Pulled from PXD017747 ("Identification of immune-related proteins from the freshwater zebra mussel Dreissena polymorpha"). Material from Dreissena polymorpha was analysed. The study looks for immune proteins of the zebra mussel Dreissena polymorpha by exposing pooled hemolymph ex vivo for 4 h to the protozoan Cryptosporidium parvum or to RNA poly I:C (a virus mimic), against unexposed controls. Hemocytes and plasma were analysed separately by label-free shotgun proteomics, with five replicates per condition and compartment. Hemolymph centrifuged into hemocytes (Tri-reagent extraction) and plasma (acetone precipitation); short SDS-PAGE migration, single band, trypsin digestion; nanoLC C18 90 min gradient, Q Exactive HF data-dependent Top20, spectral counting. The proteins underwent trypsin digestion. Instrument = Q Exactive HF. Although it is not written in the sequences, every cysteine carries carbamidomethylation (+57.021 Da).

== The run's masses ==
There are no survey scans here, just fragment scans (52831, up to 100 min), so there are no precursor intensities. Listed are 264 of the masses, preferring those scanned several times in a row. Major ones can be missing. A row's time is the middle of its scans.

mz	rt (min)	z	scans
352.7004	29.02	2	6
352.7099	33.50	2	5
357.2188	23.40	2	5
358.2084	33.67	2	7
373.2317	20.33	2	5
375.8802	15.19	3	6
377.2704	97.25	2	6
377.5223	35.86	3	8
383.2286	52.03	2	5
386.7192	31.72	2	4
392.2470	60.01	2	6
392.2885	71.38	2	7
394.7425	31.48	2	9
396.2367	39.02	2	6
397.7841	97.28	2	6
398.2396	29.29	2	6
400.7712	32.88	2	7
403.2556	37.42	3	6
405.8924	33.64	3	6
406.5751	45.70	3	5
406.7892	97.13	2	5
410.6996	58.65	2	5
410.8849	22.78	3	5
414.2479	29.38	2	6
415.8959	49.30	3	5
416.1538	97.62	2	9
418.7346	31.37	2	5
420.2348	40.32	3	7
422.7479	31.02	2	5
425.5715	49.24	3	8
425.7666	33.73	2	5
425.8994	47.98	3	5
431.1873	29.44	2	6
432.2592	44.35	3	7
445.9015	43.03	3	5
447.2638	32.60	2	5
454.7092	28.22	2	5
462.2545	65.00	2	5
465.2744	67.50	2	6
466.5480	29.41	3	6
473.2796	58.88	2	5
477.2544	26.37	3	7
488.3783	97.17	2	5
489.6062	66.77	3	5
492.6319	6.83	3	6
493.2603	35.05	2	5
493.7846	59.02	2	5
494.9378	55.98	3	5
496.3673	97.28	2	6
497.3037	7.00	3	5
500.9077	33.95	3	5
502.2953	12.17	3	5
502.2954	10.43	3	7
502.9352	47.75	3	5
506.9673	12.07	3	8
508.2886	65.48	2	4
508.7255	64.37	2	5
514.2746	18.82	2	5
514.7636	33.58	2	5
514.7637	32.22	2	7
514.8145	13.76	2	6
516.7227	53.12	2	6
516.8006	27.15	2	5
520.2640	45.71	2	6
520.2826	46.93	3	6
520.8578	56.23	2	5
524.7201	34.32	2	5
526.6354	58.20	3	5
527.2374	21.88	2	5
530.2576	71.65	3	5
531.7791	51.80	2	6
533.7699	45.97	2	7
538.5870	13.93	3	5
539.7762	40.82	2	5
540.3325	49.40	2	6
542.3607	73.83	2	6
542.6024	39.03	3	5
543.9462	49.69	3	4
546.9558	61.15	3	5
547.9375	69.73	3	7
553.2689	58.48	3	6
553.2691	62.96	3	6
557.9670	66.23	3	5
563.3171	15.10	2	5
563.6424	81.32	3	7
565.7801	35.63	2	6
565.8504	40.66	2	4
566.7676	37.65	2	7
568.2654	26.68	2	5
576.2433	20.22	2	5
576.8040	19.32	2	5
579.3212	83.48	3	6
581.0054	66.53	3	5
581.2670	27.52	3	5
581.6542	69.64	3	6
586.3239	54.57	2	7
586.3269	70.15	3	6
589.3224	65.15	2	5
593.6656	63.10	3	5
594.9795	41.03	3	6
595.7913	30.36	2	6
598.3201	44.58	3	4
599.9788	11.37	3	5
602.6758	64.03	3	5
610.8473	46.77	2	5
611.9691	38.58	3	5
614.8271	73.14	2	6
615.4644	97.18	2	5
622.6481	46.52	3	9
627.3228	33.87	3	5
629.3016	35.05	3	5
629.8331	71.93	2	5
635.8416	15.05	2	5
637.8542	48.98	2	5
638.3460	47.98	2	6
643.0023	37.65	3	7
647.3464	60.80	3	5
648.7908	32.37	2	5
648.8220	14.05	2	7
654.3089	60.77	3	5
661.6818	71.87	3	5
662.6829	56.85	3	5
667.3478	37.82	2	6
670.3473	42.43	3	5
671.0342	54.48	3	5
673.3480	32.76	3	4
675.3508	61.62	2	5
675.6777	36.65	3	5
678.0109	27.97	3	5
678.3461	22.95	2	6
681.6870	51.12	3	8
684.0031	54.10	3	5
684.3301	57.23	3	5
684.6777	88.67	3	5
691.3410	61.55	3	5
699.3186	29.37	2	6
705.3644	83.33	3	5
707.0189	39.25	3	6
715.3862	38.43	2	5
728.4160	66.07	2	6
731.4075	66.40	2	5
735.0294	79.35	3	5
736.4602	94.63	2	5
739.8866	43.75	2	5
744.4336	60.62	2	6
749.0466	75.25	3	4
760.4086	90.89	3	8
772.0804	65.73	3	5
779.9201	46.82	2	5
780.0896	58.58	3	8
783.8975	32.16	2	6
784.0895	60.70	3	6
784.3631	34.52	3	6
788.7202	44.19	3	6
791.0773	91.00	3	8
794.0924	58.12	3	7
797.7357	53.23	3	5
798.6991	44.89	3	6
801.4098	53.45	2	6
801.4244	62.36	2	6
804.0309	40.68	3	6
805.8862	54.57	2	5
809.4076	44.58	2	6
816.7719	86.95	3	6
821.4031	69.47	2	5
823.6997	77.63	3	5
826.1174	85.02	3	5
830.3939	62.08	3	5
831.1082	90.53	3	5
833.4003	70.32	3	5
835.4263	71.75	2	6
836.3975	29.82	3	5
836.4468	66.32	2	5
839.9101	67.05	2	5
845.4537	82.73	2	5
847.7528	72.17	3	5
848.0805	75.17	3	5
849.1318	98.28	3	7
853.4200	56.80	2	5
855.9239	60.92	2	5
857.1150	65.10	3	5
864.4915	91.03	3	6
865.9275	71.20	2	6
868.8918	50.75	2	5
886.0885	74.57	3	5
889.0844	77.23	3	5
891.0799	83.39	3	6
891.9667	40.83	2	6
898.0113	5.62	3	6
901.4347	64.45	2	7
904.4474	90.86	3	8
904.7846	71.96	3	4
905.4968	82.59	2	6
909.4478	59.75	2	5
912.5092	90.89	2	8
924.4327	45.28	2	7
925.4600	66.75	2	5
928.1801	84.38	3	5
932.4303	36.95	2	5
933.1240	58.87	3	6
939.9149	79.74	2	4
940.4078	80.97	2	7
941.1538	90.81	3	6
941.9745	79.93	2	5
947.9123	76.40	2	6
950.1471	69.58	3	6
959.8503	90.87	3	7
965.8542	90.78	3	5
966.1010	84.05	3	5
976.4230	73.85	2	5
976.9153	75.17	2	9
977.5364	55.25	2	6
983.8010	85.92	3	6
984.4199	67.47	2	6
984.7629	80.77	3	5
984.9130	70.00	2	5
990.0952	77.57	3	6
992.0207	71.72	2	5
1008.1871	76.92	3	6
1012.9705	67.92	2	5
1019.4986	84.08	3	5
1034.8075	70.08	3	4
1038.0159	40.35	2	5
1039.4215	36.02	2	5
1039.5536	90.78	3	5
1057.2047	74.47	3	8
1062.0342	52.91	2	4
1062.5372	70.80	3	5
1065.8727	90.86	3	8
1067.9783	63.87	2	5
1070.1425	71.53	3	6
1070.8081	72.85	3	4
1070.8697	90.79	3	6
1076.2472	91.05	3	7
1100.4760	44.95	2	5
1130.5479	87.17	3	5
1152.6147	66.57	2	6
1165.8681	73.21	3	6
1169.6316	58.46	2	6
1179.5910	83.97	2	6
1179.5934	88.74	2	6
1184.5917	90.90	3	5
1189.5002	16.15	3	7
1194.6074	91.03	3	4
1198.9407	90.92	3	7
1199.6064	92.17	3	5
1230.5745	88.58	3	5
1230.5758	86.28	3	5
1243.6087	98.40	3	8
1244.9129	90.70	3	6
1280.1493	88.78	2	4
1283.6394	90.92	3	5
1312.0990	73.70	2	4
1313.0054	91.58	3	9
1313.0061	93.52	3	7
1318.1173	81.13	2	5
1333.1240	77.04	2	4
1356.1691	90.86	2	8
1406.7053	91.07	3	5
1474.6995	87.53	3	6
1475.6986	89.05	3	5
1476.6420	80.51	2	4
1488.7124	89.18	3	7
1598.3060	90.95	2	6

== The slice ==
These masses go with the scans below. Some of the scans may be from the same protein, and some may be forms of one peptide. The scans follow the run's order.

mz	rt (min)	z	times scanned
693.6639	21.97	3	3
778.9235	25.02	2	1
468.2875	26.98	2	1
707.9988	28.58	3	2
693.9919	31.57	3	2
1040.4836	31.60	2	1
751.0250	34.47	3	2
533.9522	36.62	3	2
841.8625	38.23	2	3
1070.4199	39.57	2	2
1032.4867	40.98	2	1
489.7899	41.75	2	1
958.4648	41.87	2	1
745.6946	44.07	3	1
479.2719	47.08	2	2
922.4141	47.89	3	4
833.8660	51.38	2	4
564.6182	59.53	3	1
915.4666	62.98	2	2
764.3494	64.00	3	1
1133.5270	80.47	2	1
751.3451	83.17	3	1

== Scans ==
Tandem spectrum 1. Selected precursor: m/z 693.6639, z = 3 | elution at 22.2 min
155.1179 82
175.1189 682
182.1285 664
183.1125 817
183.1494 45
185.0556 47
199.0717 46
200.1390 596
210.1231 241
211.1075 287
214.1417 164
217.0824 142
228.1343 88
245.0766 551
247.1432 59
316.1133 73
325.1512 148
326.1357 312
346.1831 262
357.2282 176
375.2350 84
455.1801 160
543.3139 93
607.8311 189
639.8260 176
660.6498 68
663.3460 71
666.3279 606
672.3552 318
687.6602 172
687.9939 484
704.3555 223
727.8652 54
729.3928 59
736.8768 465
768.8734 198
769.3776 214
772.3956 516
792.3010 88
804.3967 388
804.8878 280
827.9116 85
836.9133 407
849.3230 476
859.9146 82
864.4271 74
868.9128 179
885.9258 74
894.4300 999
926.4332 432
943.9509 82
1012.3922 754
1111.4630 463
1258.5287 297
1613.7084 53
Interpreted peaks: 175.1189 y1, 639.8260 y10++, 704.3555 y11++, 768.8734 y12++, 804.3967 y13++, 868.9128 y14++, 926.4332 y15++, 228.1343 b2, 607.8311 y10-CH4SO++, 672.3552 y11-CH4SO++, 736.8768 y12-CH4SO++, 772.3956 y13-CH4SO++, 836.9133 y14-CH4SO++, 859.9146 y14-H2O++, 894.4300 y15-CH4SO++, 210.1231 b2-H2O, 211.1075 b2-NH3, 325.1512 b3-H2O, 326.1357 b3-NH3, 455.1801 b4-NH3, 200.1390 a2, 687.6602 p-H2O+++, 687.9939 p-NH3+++, 316.1133 DEA internal, 769.3776 y12++ isotope
Assignment: QVDEAEEEVTRM(ox)NTQKR - 90%
From: Myosin motor domain-containing protein (DPMN_026642, A0A9D4RDQ0)

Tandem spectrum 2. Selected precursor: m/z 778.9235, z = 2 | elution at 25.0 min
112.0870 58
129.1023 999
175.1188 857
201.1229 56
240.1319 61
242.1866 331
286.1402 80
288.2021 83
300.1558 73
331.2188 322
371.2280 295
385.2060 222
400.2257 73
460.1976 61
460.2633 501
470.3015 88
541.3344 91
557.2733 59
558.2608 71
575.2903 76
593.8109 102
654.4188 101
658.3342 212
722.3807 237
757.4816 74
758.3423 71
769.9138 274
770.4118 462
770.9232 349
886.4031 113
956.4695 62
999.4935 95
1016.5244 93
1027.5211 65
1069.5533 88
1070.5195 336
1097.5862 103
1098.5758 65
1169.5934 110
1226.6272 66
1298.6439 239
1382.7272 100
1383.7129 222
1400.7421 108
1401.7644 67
Interpreted peaks: 175.1188 y1, 331.2188 y2, 460.2633 y3, 575.2903 y4, 593.8109 y10++, 658.3342 y11++, 722.3807 y12++, 242.1866 b2, 371.2280 b3, 470.3015 b4, 541.3344 b5, 654.4188 b6, 1097.5862 b10, 1226.6272 b11, 1382.7272 b12, 558.2608 y4-NH3, 758.3423 y6-NH3, 886.4031 y7-NH3, 999.4935 y8-NH3, 1070.5195 y9-NH3, 1169.5934 y10-NH3, 1298.6439 y11-NH3, 769.9138 p-H2O++, 770.4118 p-NH3++, 300.1558 EVA internal, 112.0870 Imm-R-NH3
Assignment: LKEVALQAEDERR - 99%
From: Myosin motor domain-containing protein (DPMN_026642, A0A9D4RDQ0)

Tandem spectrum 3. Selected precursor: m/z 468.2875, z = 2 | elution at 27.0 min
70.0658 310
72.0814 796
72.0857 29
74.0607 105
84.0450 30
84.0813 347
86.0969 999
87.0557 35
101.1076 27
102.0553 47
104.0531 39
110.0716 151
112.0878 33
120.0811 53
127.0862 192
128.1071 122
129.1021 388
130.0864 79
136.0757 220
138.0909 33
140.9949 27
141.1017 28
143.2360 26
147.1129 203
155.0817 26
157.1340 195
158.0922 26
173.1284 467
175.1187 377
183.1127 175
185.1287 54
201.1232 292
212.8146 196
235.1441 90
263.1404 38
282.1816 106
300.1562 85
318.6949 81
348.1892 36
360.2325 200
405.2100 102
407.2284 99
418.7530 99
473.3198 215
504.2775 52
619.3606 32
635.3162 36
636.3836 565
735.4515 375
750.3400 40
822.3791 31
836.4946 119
Interpreted peaks: 175.1187 y1, 360.2325 y3, 473.3198 y4, 636.3836 y5, 318.6949 y5++, 735.4515 y6, 836.4946 y7, 418.7530 y7++, 201.1232 b2, 158.0922 y1-NH3, 619.3606 y5-NH3, 183.1127 b2-H2O, 282.1816 b3-H2O, 173.1284 a2, 235.1441 VY-CO internal, 263.1404 VY internal, 72.0814 Imm-V, 74.0607 Imm-T, 84.0813 Imm-K-NH3, 86.0969 Imm-L/I, 101.1076 Imm-K, 112.0878 Imm-R-NH3, 136.0757 Imm-Y
Assignment: VTVYLGKR - 99%
From: Arrestin C-terminal-like domain-containing protein (DPMN_134151, A0A9D4FWQ1)

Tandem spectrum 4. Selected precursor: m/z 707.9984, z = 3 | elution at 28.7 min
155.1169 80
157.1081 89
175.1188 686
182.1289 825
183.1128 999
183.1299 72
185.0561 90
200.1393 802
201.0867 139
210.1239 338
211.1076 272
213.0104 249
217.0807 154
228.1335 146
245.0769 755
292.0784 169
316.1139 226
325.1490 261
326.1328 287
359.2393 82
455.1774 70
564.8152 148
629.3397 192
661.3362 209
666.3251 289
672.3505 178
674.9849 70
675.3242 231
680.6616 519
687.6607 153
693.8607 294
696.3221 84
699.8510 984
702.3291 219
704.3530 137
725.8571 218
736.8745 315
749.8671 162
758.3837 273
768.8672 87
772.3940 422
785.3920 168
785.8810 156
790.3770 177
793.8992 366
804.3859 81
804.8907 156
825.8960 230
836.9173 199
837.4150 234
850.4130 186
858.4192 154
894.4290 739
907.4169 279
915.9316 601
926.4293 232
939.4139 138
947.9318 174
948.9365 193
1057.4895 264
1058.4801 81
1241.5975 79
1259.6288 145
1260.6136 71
Interpreted peaks: 175.1188 y1, 661.3362 y10++, 725.8571 y11++, 790.3770 y12++, 825.8960 y13++, 947.9318 y15++, 228.1335 b2, 157.1081 y1-H2O, 629.3397 y10-CH4SO++, 693.8607 y11-CH4SO++, 758.3837 y12-CH4SO++, 793.8992 y13-CH4SO++, 915.9316 y15-CH4SO++, 939.4139 y15-NH3++, 210.1239 b2-H2O, 211.1076 b2-NH3, 325.1490 b3-H2O, 326.1328 b3-NH3, 455.1774 b4-NH3, 200.1393 a2, 702.3291 p-NH3+++, 316.1139 DEA internal
Assignment: QVDEAEEEVTRM(ox)NTQK(carb)R - 30%; or something else - 70%
From: Myosin motor domain-containing protein (DPMN_026642, A0A9D4RDQ0), if the peptide is right

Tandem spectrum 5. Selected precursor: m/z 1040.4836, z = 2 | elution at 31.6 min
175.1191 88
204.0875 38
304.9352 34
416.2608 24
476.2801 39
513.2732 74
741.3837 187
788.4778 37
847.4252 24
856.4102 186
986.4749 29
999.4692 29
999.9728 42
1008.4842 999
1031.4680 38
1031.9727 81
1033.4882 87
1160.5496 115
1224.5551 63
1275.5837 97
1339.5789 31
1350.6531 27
Interpreted peaks: 175.1191 y1, 476.2801 y4, 847.4252 y7, 1224.5551 y10, 1339.5789 y11, 513.2732 b4, 741.3837 b6, 856.4102 b7, 1160.5496 y10-CH4SO, 1275.5837 y11-CH4SO, 1008.4842 p-CH4SO++, 1031.4680 p-H2O++, 1031.9727 p-NH3++
Assignment: IQRDLDDTM(ox)EQNETLSR - 90%
From: Myosin motor domain-containing protein (DPMN_026642, A0A9D4RDQ0)

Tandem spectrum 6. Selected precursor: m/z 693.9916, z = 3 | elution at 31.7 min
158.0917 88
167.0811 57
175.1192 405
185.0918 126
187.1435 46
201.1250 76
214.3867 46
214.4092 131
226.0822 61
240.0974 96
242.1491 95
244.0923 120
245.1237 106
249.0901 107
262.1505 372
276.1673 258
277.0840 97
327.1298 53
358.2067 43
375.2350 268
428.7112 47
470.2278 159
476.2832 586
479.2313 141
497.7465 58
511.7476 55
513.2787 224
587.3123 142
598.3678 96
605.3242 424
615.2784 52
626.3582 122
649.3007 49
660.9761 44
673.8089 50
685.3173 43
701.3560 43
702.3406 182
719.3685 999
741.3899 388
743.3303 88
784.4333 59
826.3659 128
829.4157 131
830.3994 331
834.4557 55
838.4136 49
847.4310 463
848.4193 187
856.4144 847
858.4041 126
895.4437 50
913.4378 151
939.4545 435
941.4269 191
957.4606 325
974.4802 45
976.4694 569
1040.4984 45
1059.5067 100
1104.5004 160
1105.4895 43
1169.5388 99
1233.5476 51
Same neutral mass as scan 5, in a different charge state and at about the same time. Recurring here: scan 5's b4, b6, b7, y1, y4 and y7.
Interpreted peaks: 175.1192 y1, 262.1505 y2, 375.2350 y3, 476.2832 y4, 605.3242 y5, 719.3685 y6, 847.4310 y7, 976.4694 y8, 242.1491 b2, 513.2787 b4, 626.3582 b5, 741.3899 b6, 856.4144 b7, 428.7112 b7++, 957.4606 b8, 479.2313 b8++, 1104.5004 b9, 1233.5476 b10, 158.0917 y1-NH3, 245.1237 y2-NH3, 358.2067 y3-NH3, 587.3123 y5-H2O, 701.3560 y6-H2O, 702.3406 y6-NH3, 829.4157 y7-H2O, 830.3994 y7-NH3, 1059.5067 y9-CH4SO, 1105.4895 y9-H2O, 838.4136 b7-H2O, 939.4545 b8-H2O, 470.2278 b8-H2O++, 1040.4984 b9-CH4SO, 1169.5388 b10-CH4SO, 598.3678 a5, 201.1250 LS internal, 226.0822 NE-H2O internal, 244.0923 NE internal, 249.0901 TM(ox) internal, 277.0840 M(ox)E internal
Assignment: IQRDLDDTM(ox)EQNETLSR - 99%
From: Myosin motor domain-containing protein (DPMN_026642, A0A9D4RDQ0)

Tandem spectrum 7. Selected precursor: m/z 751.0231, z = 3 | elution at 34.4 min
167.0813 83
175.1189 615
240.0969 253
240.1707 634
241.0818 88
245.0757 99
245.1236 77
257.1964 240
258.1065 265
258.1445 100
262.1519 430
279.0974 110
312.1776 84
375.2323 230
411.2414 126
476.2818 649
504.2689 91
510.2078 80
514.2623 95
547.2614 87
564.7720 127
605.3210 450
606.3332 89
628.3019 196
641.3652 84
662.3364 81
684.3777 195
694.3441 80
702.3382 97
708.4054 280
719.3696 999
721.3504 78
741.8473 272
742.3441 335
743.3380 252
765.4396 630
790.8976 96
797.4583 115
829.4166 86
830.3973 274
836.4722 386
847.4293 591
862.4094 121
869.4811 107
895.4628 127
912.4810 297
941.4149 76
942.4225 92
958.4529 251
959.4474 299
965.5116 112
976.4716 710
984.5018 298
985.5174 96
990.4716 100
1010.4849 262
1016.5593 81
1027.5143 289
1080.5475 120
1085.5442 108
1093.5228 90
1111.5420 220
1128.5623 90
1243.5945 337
Compared with scan 6, the neutral mass is about 171.09 Da heavier. Recurring here: scan 6's y1, y2, y3, y4, y5, y6, y7 and y8. Shifted by that mass, divided by the ion's charge: that scan's b4 to 684.3777 (b5 here), b5 to 797.4583 (b6 here), b6 to 912.4810 (b7 here), b7 to 1027.5143 (b8 here), b7++ to 514.2623 (b8++ here).
Interpreted peaks: 175.1189 y1, 262.1519 y2, 375.2323 y3, 476.2818 y4, 605.3210 y5, 719.3696 y6, 847.4293 y7, 976.4716 y8, 684.3777 b5, 797.4583 b6, 912.4810 b7, 1027.5143 b8, 514.2623 b8++, 1128.5623 b9, 245.1236 y2-NH3, 702.3382 y6-NH3, 829.4166 y7-H2O, 830.3973 y7-NH3, 958.4529 y8-H2O, 959.4474 y8-NH3, 895.4628 b7-NH3, 1010.4849 b8-NH3, 1111.5420 b9-NH3, 257.1964 a2, 240.0969 EQ-H2O internal, 258.1065 EQ internal
Assignment: K(carb)IQRDLDDTM(ox)EQNETLSR - 90%
From: Myosin motor domain-containing protein (DPMN_026642, A0A9D4RDQ0)

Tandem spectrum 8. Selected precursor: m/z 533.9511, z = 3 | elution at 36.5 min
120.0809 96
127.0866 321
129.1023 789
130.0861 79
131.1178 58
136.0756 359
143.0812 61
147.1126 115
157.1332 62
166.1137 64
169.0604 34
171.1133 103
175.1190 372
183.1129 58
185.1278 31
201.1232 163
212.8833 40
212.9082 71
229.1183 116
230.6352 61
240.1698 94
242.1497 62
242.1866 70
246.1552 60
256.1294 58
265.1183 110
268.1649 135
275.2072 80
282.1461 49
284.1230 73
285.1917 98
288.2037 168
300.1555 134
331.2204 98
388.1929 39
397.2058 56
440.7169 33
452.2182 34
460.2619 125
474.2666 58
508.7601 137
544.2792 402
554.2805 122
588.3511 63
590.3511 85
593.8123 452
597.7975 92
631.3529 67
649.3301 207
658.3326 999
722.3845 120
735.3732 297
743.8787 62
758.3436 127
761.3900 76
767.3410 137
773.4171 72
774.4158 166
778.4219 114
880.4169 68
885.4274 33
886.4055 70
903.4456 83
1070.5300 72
Relative to scan 2, the neutral mass is about 43.00 Da heavier. Shared peaks include scan 2's y1, y2, y3, y10++ and y11++. Shifted by that mass, divided by the ion's charge: scan 2's b2 to 285.1917, y12++ to 743.8787.
Interpreted peaks: 175.1190 y1, 331.2204 y2, 166.1137 y2++, 460.2619 y3, 230.6352 y3++, 388.1929 y6++, 452.2182 y7++, 508.7601 y8++, 544.2792 y9++, 593.8123 y10++, 658.3326 y11++, 743.8787 y12++, 285.1917 b2, 758.3436 y6-NH3, 886.4055 y7-NH3, 1070.5300 y9-NH3, 649.3301 y11-H2O++, 735.3732 y12-NH3++, 268.1649 b2-NH3, 397.2058 b3-NH3, 157.1332 AL-CO internal, 171.1133 VA internal, 185.1278 AL internal, 201.1232 EV-CO internal, 229.1183 EV internal, 242.1497 LQ internal, 282.1461 EVA-H2O internal, 300.1555 EVA internal
Assignment: LK(carb)EVALQAEDERR - 80%; or (carb)-LKEVALQAEDERR - 5%
From: Myosin motor domain-containing protein (DPMN_026642, A0A9D4RDQ0)

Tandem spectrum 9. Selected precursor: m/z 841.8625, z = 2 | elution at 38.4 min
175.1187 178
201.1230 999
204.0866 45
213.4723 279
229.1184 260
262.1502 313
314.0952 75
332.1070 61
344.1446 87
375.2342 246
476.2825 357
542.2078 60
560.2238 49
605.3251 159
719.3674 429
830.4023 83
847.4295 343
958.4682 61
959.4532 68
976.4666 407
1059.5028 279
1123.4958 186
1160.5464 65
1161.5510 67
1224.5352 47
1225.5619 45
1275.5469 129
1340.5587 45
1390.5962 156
Against scan 5, this peptide measures about 397.24 Da lighter. Recurring here: that scan's y1, y4 and y7. Moved by the same mass: that scan's b6 to 344.1446 (b3 here).
Interpreted peaks: 175.1187 y1, 262.1502 y2, 375.2342 y3, 476.2825 y4, 605.3251 y5, 719.3674 y6, 847.4295 y7, 976.4666 y8, 1123.4958 y9, 229.1184 b2, 344.1446 b3, 560.2238 b5, 830.4023 y7-NH3, 1059.5028 y9-CH4SO, 1160.5464 y10-CH4SO, 542.2078 b5-H2O, 201.1230 a2, 314.0952 DDT-H2O internal, 332.1070 DDT internal, 1161.5510 y10-CH4SO isotope
Assignment: DLDDTM(ox)EQNETLSR - 99%
From: Myosin motor domain-containing protein (DPMN_026642, A0A9D4RDQ0)

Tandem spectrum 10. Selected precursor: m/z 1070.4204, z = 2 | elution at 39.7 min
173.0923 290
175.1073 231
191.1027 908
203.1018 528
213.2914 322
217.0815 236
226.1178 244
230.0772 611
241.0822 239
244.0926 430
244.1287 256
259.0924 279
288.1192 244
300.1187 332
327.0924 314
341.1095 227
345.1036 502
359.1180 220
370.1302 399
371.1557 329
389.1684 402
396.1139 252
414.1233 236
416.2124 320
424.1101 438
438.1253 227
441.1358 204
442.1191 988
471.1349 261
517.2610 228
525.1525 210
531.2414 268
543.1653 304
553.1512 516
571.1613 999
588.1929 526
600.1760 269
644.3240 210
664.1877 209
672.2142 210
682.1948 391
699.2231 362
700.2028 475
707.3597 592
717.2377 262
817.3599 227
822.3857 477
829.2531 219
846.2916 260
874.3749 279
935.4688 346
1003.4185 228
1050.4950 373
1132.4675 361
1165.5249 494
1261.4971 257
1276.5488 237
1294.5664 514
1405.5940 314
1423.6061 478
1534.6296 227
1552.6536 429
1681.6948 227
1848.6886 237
Interpreted peaks: 191.1027 y2, 707.3597 y7, 822.3857 y8, 935.4688 y9, 1050.4950 y10, 1165.5249 y11, 1294.5664 y12, 1423.6061 y13, 1552.6536 y14, 1681.6948 y15, 230.0772 b3, 345.1036 b4, 588.1929 b6, 717.2377 b7, 1848.6886 b17, 173.0923 y2-H2O, 389.1684 y4-H2O, 1276.5488 y12-H2O, 1405.5940 y13-H2O, 1534.6296 y14-H2O, 327.0924 b4-H2O, 441.1358 b5-H2O, 442.1191 b5-NH3, 571.1613 b6-NH3, 699.2231 b7-H2O, 700.2028 b7-NH3, 829.2531 b8-NH3, 175.1073 TT-CO internal, 203.1018 TT internal, 217.0815 DT internal, 241.0822 EE-H2O internal, 244.0926 NE internal, 244.1287 DK internal, 259.0924 EE internal, 288.1192 TAD internal, 341.1095 DNE-H2O internal, 359.1180 DNE internal, 416.2124 DKTA internal
Assignment: GGDDNEEEEDDLDKTADTTA - 99%
From: Myosin motor domain-containing protein (DPMN_026642, A0A9D4RDQ0)

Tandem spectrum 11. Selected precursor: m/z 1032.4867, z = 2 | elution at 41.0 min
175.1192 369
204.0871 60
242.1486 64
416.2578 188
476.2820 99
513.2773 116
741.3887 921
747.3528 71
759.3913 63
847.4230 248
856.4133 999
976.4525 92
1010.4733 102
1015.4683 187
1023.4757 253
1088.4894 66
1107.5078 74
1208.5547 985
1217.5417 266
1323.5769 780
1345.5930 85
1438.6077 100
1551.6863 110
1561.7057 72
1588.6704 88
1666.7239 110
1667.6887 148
Compared with scan 5, the neutral mass is about 15.99 Da lighter. Shared peaks include scan 5's b4, b6, b7, y1, y4 and y7. Shifted by that mass: that scan's y10 to 1208.5547, y11 to 1323.5769.
Interpreted peaks: 175.1192 y1, 476.2820 y4, 847.4230 y7, 976.4525 y8, 1107.5078 y9, 1208.5547 y10, 1323.5769 y11, 1438.6077 y12, 1551.6863 y13, 1666.7239 y14, 242.1486 b2, 513.2773 b4, 741.3887 b6, 856.4133 b7, 1088.4894 b9, 1217.5417 b10, 1345.5930 b11, 1588.6704 b13, 1023.4757 p-H2O++
Assignment: IQRDLDDTMEQNETLSR - 99%
From: Myosin motor domain-containing protein (DPMN_026642, A0A9D4RDQ0)

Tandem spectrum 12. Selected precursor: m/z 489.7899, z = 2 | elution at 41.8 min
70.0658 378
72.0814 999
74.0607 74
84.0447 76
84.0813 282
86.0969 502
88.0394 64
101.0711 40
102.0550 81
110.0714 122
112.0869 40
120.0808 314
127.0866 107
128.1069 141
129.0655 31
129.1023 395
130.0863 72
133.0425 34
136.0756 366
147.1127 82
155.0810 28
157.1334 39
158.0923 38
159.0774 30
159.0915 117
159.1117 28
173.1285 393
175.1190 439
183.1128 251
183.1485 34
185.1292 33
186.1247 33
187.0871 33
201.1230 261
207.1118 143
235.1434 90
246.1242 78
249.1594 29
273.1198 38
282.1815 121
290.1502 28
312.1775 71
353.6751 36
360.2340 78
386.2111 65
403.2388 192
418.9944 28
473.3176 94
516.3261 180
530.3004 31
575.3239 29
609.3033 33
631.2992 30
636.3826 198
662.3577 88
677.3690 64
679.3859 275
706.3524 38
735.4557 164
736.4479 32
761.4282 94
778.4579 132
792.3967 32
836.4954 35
Against scan 3, the neutral mass is about 43.00 Da heavier. Recurring here: scan 3's b2 and y1. Moved by the same mass: scan 3's y3 to 403.2388, y4 to 516.3261, y5 to 679.3859, y6 to 778.4579.
Interpreted peaks: 175.1190 y1, 403.2388 y3, 516.3261 y4, 679.3859 y5, 778.4579 y6, 201.1230 b2, 158.0923 y1-NH3, 386.2111 y3-NH3, 662.3577 y5-NH3, 761.4282 y6-NH3, 183.1128 b2-H2O, 282.1815 b3-H2O, 173.1285 a2, 72.0814 Imm-V, 74.0607 Imm-T, 86.0969 Imm-L/I, 112.0869 Imm-R-NH3, 136.0756 Imm-Y
Assignment: VTVYLGK(carb)R - 90%
From: Arrestin C-terminal-like domain-containing protein (DPMN_134151, A0A9D4FWQ1)

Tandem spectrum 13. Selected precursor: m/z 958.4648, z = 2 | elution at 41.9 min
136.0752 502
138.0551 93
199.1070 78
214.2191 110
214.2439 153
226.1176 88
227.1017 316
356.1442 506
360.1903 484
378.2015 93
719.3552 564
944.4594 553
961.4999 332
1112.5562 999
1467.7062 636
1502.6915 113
Interpreted peaks: 719.3552 y7, 944.4594 y9, 1112.5562 y11, 378.2015 b3, 360.1903 b3-H2O, 199.1070 PE-CO internal, 226.1176 PQ internal, 227.1017 PE internal, 356.1442 PEE internal, 136.0752 Imm-Y
Assignment: LTYAPEEPAPQPSAETSK - 90%
From: Arrestin C-terminal-like domain-containing protein (DPMN_134151, A0A9D4FWQ1)

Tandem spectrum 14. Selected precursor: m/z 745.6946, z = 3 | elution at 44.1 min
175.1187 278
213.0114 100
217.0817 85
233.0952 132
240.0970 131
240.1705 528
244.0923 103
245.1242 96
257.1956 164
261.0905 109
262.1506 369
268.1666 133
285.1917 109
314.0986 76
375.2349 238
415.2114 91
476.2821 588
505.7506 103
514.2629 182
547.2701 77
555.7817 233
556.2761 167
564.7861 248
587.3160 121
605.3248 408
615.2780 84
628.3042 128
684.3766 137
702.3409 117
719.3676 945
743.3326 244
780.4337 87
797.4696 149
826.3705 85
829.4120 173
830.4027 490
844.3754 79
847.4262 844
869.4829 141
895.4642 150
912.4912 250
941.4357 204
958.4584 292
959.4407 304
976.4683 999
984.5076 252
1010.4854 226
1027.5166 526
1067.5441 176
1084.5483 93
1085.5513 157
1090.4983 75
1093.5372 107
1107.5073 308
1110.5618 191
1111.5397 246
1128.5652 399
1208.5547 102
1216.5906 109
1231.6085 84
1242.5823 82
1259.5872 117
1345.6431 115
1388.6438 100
Relative to scan 7, this peptide measures about 15.99 Da lighter. The peaks in common include scan 7's y1, y2, y3, y4, y5, y6, y7 and y8.
Interpreted peaks: 175.1187 y1, 262.1506 y2, 375.2349 y3, 476.2821 y4, 605.3248 y5, 719.3676 y6, 847.4262 y7, 976.4683 y8, 1107.5073 y9, 1208.5547 y10, 285.1917 b2, 684.3766 b5, 797.4696 b6, 912.4912 b7, 1027.5166 b8, 514.2629 b8++, 1128.5652 b9, 564.7861 b9++, 1388.6438 b11, 245.1242 y2-NH3, 587.3160 y5-H2O, 702.3409 y6-NH3, 829.4120 y7-H2O, 830.4027 y7-NH3, 415.2114 y7-H2O++, 958.4584 y8-H2O, 959.4407 y8-NH3, 268.1666 b2-NH3, 780.4337 b6-NH3, 895.4642 b7-NH3, 1010.4854 b8-NH3, 505.7506 b8-NH3++, 1110.5618 b9-H2O, 1111.5397 b9-NH3, 555.7817 b9-H2O++, 556.2761 b9-NH3++, 1242.5823 b10-NH3, 257.1956 a2, 217.0817 DT internal, 233.0952 TM internal, 244.0923 NE internal, 261.0905 ME internal
Assignment: K(carb)IQRDLDDTMEQNETLSR - 90%
From: Myosin motor domain-containing protein (DPMN_026642, A0A9D4RDQ0)

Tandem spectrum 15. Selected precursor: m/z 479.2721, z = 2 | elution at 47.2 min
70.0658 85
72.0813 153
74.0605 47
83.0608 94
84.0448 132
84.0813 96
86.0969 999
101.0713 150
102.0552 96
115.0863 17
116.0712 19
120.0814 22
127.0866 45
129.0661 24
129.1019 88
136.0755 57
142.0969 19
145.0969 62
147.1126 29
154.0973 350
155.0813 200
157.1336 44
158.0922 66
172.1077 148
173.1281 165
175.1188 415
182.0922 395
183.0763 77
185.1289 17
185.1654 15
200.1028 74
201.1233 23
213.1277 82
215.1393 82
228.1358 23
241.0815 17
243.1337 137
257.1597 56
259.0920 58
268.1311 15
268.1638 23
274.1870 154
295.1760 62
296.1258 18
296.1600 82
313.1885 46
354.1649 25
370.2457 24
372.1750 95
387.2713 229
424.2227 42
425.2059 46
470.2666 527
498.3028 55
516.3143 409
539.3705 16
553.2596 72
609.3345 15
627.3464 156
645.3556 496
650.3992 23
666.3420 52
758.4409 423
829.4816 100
Interpreted peaks: 175.1188 y1, 274.1870 y2, 387.2713 y3, 516.3143 y4, 645.3556 y5, 758.4409 y6, 829.4816 y7, 200.1028 b2, 313.1885 b3, 158.0922 y1-NH3, 257.1597 y2-NH3, 370.2457 y3-NH3, 498.3028 y4-H2O, 627.3464 y5-H2O, 182.0922 b2-H2O, 183.0763 b2-NH3, 295.1760 b3-H2O, 296.1600 b3-NH3, 424.2227 b4-H2O, 425.2059 b4-NH3, 553.2596 b5-H2O, 666.3420 b6-H2O, 101.0713 a1, 172.1077 a2, 470.2666 p-H2O++, 157.1336 AL-CO internal, 185.1289 AL internal, 215.1393 LE-CO internal, 241.0815 EE-H2O internal, 243.1337 LE internal, 259.0920 EE internal, 354.1649 LEE-H2O internal, 372.1750 LEE internal, 72.0813 Imm-V, 84.0448 Imm-E-H2O, 86.0969 Imm-L/I, 102.0552 Imm-E
Assignment: QALEELVR - 99%
From: Ig-like domain-containing protein (DPMN_093215, A0A9D4R1N1)

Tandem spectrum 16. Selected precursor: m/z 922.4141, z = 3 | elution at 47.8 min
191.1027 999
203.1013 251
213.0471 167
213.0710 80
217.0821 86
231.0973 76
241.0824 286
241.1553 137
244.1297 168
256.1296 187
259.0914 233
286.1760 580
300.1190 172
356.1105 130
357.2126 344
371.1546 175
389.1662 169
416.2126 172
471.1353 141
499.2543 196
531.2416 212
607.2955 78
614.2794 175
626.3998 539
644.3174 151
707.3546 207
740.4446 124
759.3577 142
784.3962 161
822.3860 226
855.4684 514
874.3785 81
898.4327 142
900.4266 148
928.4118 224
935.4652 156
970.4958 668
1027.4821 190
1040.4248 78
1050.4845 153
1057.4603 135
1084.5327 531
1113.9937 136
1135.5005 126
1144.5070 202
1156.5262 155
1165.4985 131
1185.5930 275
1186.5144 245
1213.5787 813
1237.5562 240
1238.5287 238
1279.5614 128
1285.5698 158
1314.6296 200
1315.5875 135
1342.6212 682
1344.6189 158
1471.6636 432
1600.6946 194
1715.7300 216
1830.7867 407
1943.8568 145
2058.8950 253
Relative to scan 10, the neutral mass is about 625.39 Da heavier. Recurring here: that scan's y2, y7, y8, y9 and y10. Moved by the same mass: scan 10's b3 to 855.4684 (b9 here), b4 to 970.4958 (b10 here), b6 to 1213.5787 (b12 here), b7 to 1342.6212 (b13 here).
Interpreted peaks: 191.1027 y2, 707.3546 y7, 822.3860 y8, 935.4652 y9, 1050.4845 y10, 286.1760 b3, 357.2126 b4, 626.3998 b6, 740.4446 b8, 855.4684 b9, 970.4958 b10, 1084.5327 b11, 1213.5787 b12, 607.2955 b12++, 1342.6212 b13, 1471.6636 b14, 1600.6946 b15, 1715.7300 b16, 1830.7867 b17, 1943.8568 b18, 2058.8950 b19, 1144.5070 b21++, 1237.5562 b23++, 389.1662 y4-H2O, 1135.5005 b21-H2O++, 1279.5614 b24-NH3++, 1185.5930 a12, 1314.6296 a13, 203.1013 TT internal, 217.0821 DT internal, 231.0973 EE-CO internal, 241.0824 EE-H2O internal, 244.1297 DK internal, 259.0914 EE internal, 416.2126 DKTA internal
Assignment: SVVALRGGDDNEEEEDDLDKTADTTA - 99%
From: Myosin motor domain-containing protein (DPMN_026642, A0A9D4RDQ0)

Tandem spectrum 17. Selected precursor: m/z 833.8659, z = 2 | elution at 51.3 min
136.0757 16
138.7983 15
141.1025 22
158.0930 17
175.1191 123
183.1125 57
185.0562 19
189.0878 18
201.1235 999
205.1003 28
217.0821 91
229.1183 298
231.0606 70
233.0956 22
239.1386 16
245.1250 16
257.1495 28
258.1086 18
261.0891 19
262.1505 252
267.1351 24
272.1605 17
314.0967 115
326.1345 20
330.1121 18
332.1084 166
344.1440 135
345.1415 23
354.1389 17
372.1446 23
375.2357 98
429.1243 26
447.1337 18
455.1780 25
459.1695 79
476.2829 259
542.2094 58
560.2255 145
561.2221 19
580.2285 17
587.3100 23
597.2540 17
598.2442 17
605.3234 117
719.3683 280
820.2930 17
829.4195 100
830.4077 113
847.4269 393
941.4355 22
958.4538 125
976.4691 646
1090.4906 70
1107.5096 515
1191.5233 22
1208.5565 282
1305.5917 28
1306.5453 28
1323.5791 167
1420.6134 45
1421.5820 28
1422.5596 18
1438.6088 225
Compared with scan 9, this peptide measures about 15.99 Da lighter. Shared peaks include scan 9's y1, y2, y3, y4, y5, y6, y7 and y8. Shifted by that mass: that scan's y9 to 1107.5096.
Interpreted peaks: 175.1191 y1, 262.1505 y2, 375.2357 y3, 476.2829 y4, 605.3234 y5, 719.3683 y6, 847.4269 y7, 976.4691 y8, 1107.5096 y9, 1208.5565 y10, 1323.5791 y11, 1438.6088 y12, 229.1183 b2, 344.1440 b3, 459.1695 b4, 560.2255 b5, 158.0930 y1-NH3, 245.1250 y2-NH3, 587.3100 y5-H2O, 829.4195 y7-H2O, 830.4077 y7-NH3, 958.4538 y8-H2O, 1090.4906 y9-NH3, 1191.5233 y10-NH3, 1306.5453 y11-NH3, 1420.6134 y12-H2O, 1421.5820 y12-NH3, 326.1345 b3-H2O, 542.2094 b5-H2O, 201.1235 a2, 189.0878 DT-CO internal, 205.1003 TM-CO internal, 217.0821 DT internal, 231.0606 DD internal, 233.0956 TM internal, 258.1086 EQ internal, 261.0891 ME internal, 314.0967 DDT-H2O internal, 332.1084 DDT internal, 345.1415 NET internal
Assignment: DLDDTMEQNETLSR - 99%
From: Myosin motor domain-containing protein (DPMN_026642, A0A9D4RDQ0)

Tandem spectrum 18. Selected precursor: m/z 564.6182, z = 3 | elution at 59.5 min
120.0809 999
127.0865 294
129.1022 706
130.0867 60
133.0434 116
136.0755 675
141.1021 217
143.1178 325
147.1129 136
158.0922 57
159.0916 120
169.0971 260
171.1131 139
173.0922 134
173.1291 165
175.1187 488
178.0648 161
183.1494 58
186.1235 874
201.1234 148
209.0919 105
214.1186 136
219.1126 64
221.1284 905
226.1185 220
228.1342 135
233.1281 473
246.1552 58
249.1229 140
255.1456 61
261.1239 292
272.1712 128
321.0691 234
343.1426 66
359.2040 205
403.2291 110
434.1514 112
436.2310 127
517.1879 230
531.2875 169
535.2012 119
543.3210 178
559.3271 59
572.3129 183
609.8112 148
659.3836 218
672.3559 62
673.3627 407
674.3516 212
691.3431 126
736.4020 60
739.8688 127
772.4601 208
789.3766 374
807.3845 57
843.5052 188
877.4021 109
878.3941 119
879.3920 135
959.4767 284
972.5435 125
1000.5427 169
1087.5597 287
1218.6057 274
Interpreted peaks: 175.1187 y1, 403.2291 y3, 531.2875 y4, 659.3836 y5, 772.4601 y6, 843.5052 y7, 972.5435 y8, 1087.5597 y9, 1218.6057 y10, 609.8112 y10++, 691.3431 y11++, 739.8688 y12++, 214.1186 b2, 158.0922 y1-NH3, 186.1235 a2, 136.0755 Imm-Y
Assignment: NVPYMDEAIKQVER - 99%
From: Cytochrome b-c1 complex subunit 7 (DPMN_072043, A0A9D3Z7V0)

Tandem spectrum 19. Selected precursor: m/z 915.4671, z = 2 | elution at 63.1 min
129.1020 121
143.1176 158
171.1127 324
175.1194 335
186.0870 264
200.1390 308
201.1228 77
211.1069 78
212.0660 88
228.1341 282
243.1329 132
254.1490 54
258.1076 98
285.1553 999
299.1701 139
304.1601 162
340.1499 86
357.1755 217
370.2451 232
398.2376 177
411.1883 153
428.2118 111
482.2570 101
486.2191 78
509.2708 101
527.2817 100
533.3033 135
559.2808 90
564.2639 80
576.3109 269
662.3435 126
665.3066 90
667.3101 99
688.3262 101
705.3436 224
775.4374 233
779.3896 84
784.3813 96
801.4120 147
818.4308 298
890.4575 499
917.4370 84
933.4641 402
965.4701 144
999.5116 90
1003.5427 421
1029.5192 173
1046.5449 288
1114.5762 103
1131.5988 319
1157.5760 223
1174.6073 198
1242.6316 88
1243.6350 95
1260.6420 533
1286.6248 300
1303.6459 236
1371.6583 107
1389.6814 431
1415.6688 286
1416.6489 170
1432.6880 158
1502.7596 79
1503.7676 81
Interpreted peaks: 175.1194 y1, 304.1601 y2, 576.3109 y4, 705.3436 y5, 818.4308 y6, 933.4641 y7, 1046.5449 y8, 1174.6073 y9, 1303.6459 y10, 1432.6880 y11, 171.1127 b2, 285.1553 b3, 398.2376 b4, 527.2817 b5, 784.3813 b7, 559.2808 y4-NH3, 688.3262 y5-NH3, 801.4120 y6-NH3, 1029.5192 y8-NH3, 1157.5760 y9-NH3, 1286.6248 y10-NH3, 1415.6688 y11-NH3, 509.2708 b5-H2O, 143.1176 a2, 370.2451 a4, 186.0870 AN internal, 200.1390 NL-CO internal, 228.1341 NL internal, 243.1329 LE internal, 258.1076 EQ internal, 299.1701 ANL internal, 357.1755 NLE internal, 428.2118 ANLE internal, 486.2191 NLEE internal
Assignment: VANLEEQLDLETK(carb)ER - 90%
From: Myosin motor domain-containing protein (DPMN_026642, A0A9D4RDQ0)

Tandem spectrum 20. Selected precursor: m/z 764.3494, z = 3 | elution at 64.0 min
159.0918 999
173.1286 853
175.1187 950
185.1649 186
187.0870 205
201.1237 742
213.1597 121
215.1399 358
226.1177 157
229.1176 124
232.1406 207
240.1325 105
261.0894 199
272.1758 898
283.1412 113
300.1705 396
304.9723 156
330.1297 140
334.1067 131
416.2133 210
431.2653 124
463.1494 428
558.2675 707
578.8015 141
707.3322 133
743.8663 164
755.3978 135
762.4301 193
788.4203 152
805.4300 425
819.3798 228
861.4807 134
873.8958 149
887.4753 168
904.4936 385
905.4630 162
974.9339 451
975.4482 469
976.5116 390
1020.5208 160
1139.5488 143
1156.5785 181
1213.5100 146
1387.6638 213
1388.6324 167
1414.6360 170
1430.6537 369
Interpreted peaks: 175.1187 y1, 805.4300 y6, 904.4936 y7, 1156.5785 y9, 578.8015 y9++, 1430.6537 y11, 300.1705 b2, 887.4753 y7-NH3, 1139.5488 y9-NH3, 272.1758 a2, 334.1067 SDM internal, 463.1494 SDME internal, 159.0918 Imm-W
Assignment: IWSDMEVNCHDVSWSVK(carb)R - 35%; or something else - 65%
From: Ig-like domain-containing protein (DPMN_093215, A0A9D4R1N1), if the peptide is right

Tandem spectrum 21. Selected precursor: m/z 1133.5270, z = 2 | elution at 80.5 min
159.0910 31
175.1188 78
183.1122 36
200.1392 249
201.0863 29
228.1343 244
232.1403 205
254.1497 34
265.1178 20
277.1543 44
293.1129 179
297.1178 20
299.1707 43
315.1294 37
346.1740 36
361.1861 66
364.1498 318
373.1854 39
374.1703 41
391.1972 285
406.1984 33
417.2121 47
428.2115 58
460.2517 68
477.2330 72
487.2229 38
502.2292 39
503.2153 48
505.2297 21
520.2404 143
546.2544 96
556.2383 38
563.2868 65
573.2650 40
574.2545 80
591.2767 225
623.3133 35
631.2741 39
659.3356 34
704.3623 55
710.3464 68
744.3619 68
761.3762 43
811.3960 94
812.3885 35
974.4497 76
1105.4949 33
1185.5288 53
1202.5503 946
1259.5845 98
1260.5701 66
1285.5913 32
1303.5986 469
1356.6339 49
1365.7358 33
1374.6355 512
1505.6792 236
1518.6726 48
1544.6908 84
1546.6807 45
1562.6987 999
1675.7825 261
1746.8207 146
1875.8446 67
Interpreted peaks: 175.1188 y1, 232.1403 y2, 361.1861 y3, 460.2517 y4, 623.3133 y5, 710.3464 y6, 811.3960 y7, 974.4497 y8, 1105.4949 y9, 1202.5503 y10, 1303.5986 y11, 1374.6355 y12, 1505.6792 y13, 1562.6987 y14, 1675.7825 y15, 1746.8207 y16, 1875.8446 y17, 228.1343 b2, 391.1972 b3, 520.2404 b4, 591.2767 b5, 704.3623 b6, 761.3762 b7, 1185.5288 y10-NH3, 1285.5913 y11-H2O, 1356.6339 y12-H2O, 1544.6908 y14-H2O, 373.1854 b3-H2O, 374.1703 b3-NH3, 502.2292 b4-H2O, 503.2153 b4-NH3, 573.2650 b5-H2O, 574.2545 b5-NH3, 744.3619 b7-NH3, 200.1392 a2, 201.0863 EA internal, 265.1178 YT internal, 277.1543 LY internal, 293.1129 YE internal, 364.1498 YEA internal, 406.1984 LYE internal, 477.2330 LYEA internal
Assignment: NLYEAIGMATPMYTSYVEGR - 99%
From: Ig-like domain-containing protein (DPMN_093215, A0A9D4R1N1)

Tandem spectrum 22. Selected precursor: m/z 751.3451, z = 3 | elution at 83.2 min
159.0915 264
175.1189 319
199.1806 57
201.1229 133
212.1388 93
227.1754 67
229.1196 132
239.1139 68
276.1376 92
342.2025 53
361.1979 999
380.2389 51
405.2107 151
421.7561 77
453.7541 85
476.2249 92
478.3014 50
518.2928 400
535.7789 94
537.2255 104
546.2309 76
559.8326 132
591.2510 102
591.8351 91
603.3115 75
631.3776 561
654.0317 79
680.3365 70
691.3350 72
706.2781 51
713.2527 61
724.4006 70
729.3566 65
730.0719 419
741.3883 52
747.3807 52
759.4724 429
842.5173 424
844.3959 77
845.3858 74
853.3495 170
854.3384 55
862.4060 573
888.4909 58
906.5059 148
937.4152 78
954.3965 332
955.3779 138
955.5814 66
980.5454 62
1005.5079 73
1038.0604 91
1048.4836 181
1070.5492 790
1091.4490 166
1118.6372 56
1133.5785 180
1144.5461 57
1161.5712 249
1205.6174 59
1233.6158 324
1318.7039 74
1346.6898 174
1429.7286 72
Interpreted peaks: 175.1189 y1, 361.1979 y2, 476.2249 y3, 591.2510 y4, 706.2781 y5, 853.3495 y6, 954.3965 y7, 1091.4490 y8, 546.2309 y8++, 747.3807 b6, 862.4060 b7, 1048.4836 b8, 1161.5712 b9, 537.2255 y8-H2O++, 844.3959 b7-H2O, 845.3858 b7-NH3, 1144.5461 b9-NH3, 691.3350 b11-H2O++, 937.4152 b15-H2O++, 1133.5785 a9, 159.0915 Imm-W
Assignment: QRDLFSDWLHTFDDDWR - 99%
From: SHSP domain-containing protein (DPMN_089062, A0A9D4KV85)
Probable second peptide in the scan: LDLAGRDLTDYLM(ox)KILTER [z=3] - 229.1196 b2, 342.2025 b3, 405.2107 y3, 518.2928 y4, 631.3776 y5, 741.3883 b7, 759.4724 y6, 906.5059 y7, 1070.5492 b10, 1233.6158 b11, 1346.6898 b12

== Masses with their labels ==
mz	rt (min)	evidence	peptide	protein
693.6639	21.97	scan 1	QVDEAEEEVTRM(ox)NTQKR	Myosin motor domain-containing protein (A0A9D4RDQ0)
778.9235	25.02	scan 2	LKEVALQAEDERR	Myosin motor domain-containing protein (A0A9D4RDQ0)
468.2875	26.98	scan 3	VTVYLGKR	Arrestin C-terminal-like domain-containing protein (A0A9D4FWQ1)
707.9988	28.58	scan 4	QVDEAEEEVTRM(ox)NTQK(carb)R (only a guess)	Myosin motor domain-containing protein (A0A9D4RDQ0), if the peptide is right
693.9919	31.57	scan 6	IQRDLDDTM(ox)EQNETLSR	Myosin motor domain-containing protein (A0A9D4RDQ0)
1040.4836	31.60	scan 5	IQRDLDDTM(ox)EQNETLSR	Myosin motor domain-containing protein (A0A9D4RDQ0)
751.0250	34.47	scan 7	K(carb)IQRDLDDTM(ox)EQNETLSR	Myosin motor domain-containing protein (A0A9D4RDQ0)
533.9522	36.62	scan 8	LK(carb)EVALQAEDERR (site uncertain)	Myosin motor domain-containing protein (A0A9D4RDQ0)
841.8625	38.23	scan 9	DLDDTM(ox)EQNETLSR	Myosin motor domain-containing protein (A0A9D4RDQ0)
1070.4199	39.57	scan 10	GGDDNEEEEDDLDKTADTTA	Myosin motor domain-containing protein (A0A9D4RDQ0)
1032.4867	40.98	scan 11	IQRDLDDTMEQNETLSR	Myosin motor domain-containing protein (A0A9D4RDQ0)
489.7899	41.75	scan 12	VTVYLGK(carb)R	Arrestin C-terminal-like domain-containing protein (A0A9D4FWQ1)
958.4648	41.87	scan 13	LTYAPEEPAPQPSAETSK	Arrestin C-terminal-like domain-containing protein (A0A9D4FWQ1)
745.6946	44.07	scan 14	K(carb)IQRDLDDTMEQNETLSR	Myosin motor domain-containing protein (A0A9D4RDQ0)
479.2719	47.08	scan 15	QALEELVR	Ig-like domain-containing protein (A0A9D4R1N1)
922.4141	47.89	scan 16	SVVALRGGDDNEEEEDDLDKTADTTA	Myosin motor domain-containing protein (A0A9D4RDQ0)
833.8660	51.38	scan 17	DLDDTMEQNETLSR	Myosin motor domain-containing protein (A0A9D4RDQ0)
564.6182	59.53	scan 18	NVPYMDEAIKQVER	Cytochrome b-c1 complex subunit 7 (A0A9D3Z7V0)
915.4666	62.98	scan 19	VANLEEQLDLETK(carb)ER	Myosin motor domain-containing protein (A0A9D4RDQ0)
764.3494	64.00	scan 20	IWSDMEVNCHDVSWSVK(carb)R (only a guess)	Ig-like domain-containing protein (A0A9D4R1N1), if the peptide is right
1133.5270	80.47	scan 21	NLYEAIGMATPMYTSYVEGR	Ig-like domain-containing protein (A0A9D4R1N1)
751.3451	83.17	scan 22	QRDLFSDWLHTFDDDWR	SHSP domain-containing protein (A0A9D4KV85)

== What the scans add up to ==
- Scans 1, 2, 5, 6, 7, 8, 9, 10, 11, 14, 16, 17 and 19: 8 peptides of Myosin motor domain-containing protein (DPMN_026642, A0A9D4RDQ0). These scans cover residues 1716-1730, 1744-1756, 1778-1812 and 1831-1856 of its 1856 residues. Scan 4 may belong here too.
- Scans 3, 12 and 13: 2 peptides of Arrestin C-terminal-like domain-containing protein (DPMN_134151, A0A9D4FWQ1). These scans cover residues 20-27 and 173-190 of its 419 residues.
- Scans 15 and 21: 2 peptides of Ig-like domain-containing protein (DPMN_093215, A0A9D4R1N1). These scans cover residues 198-217 and 296-303 of its 405 residues. Scan 20 may belong here too.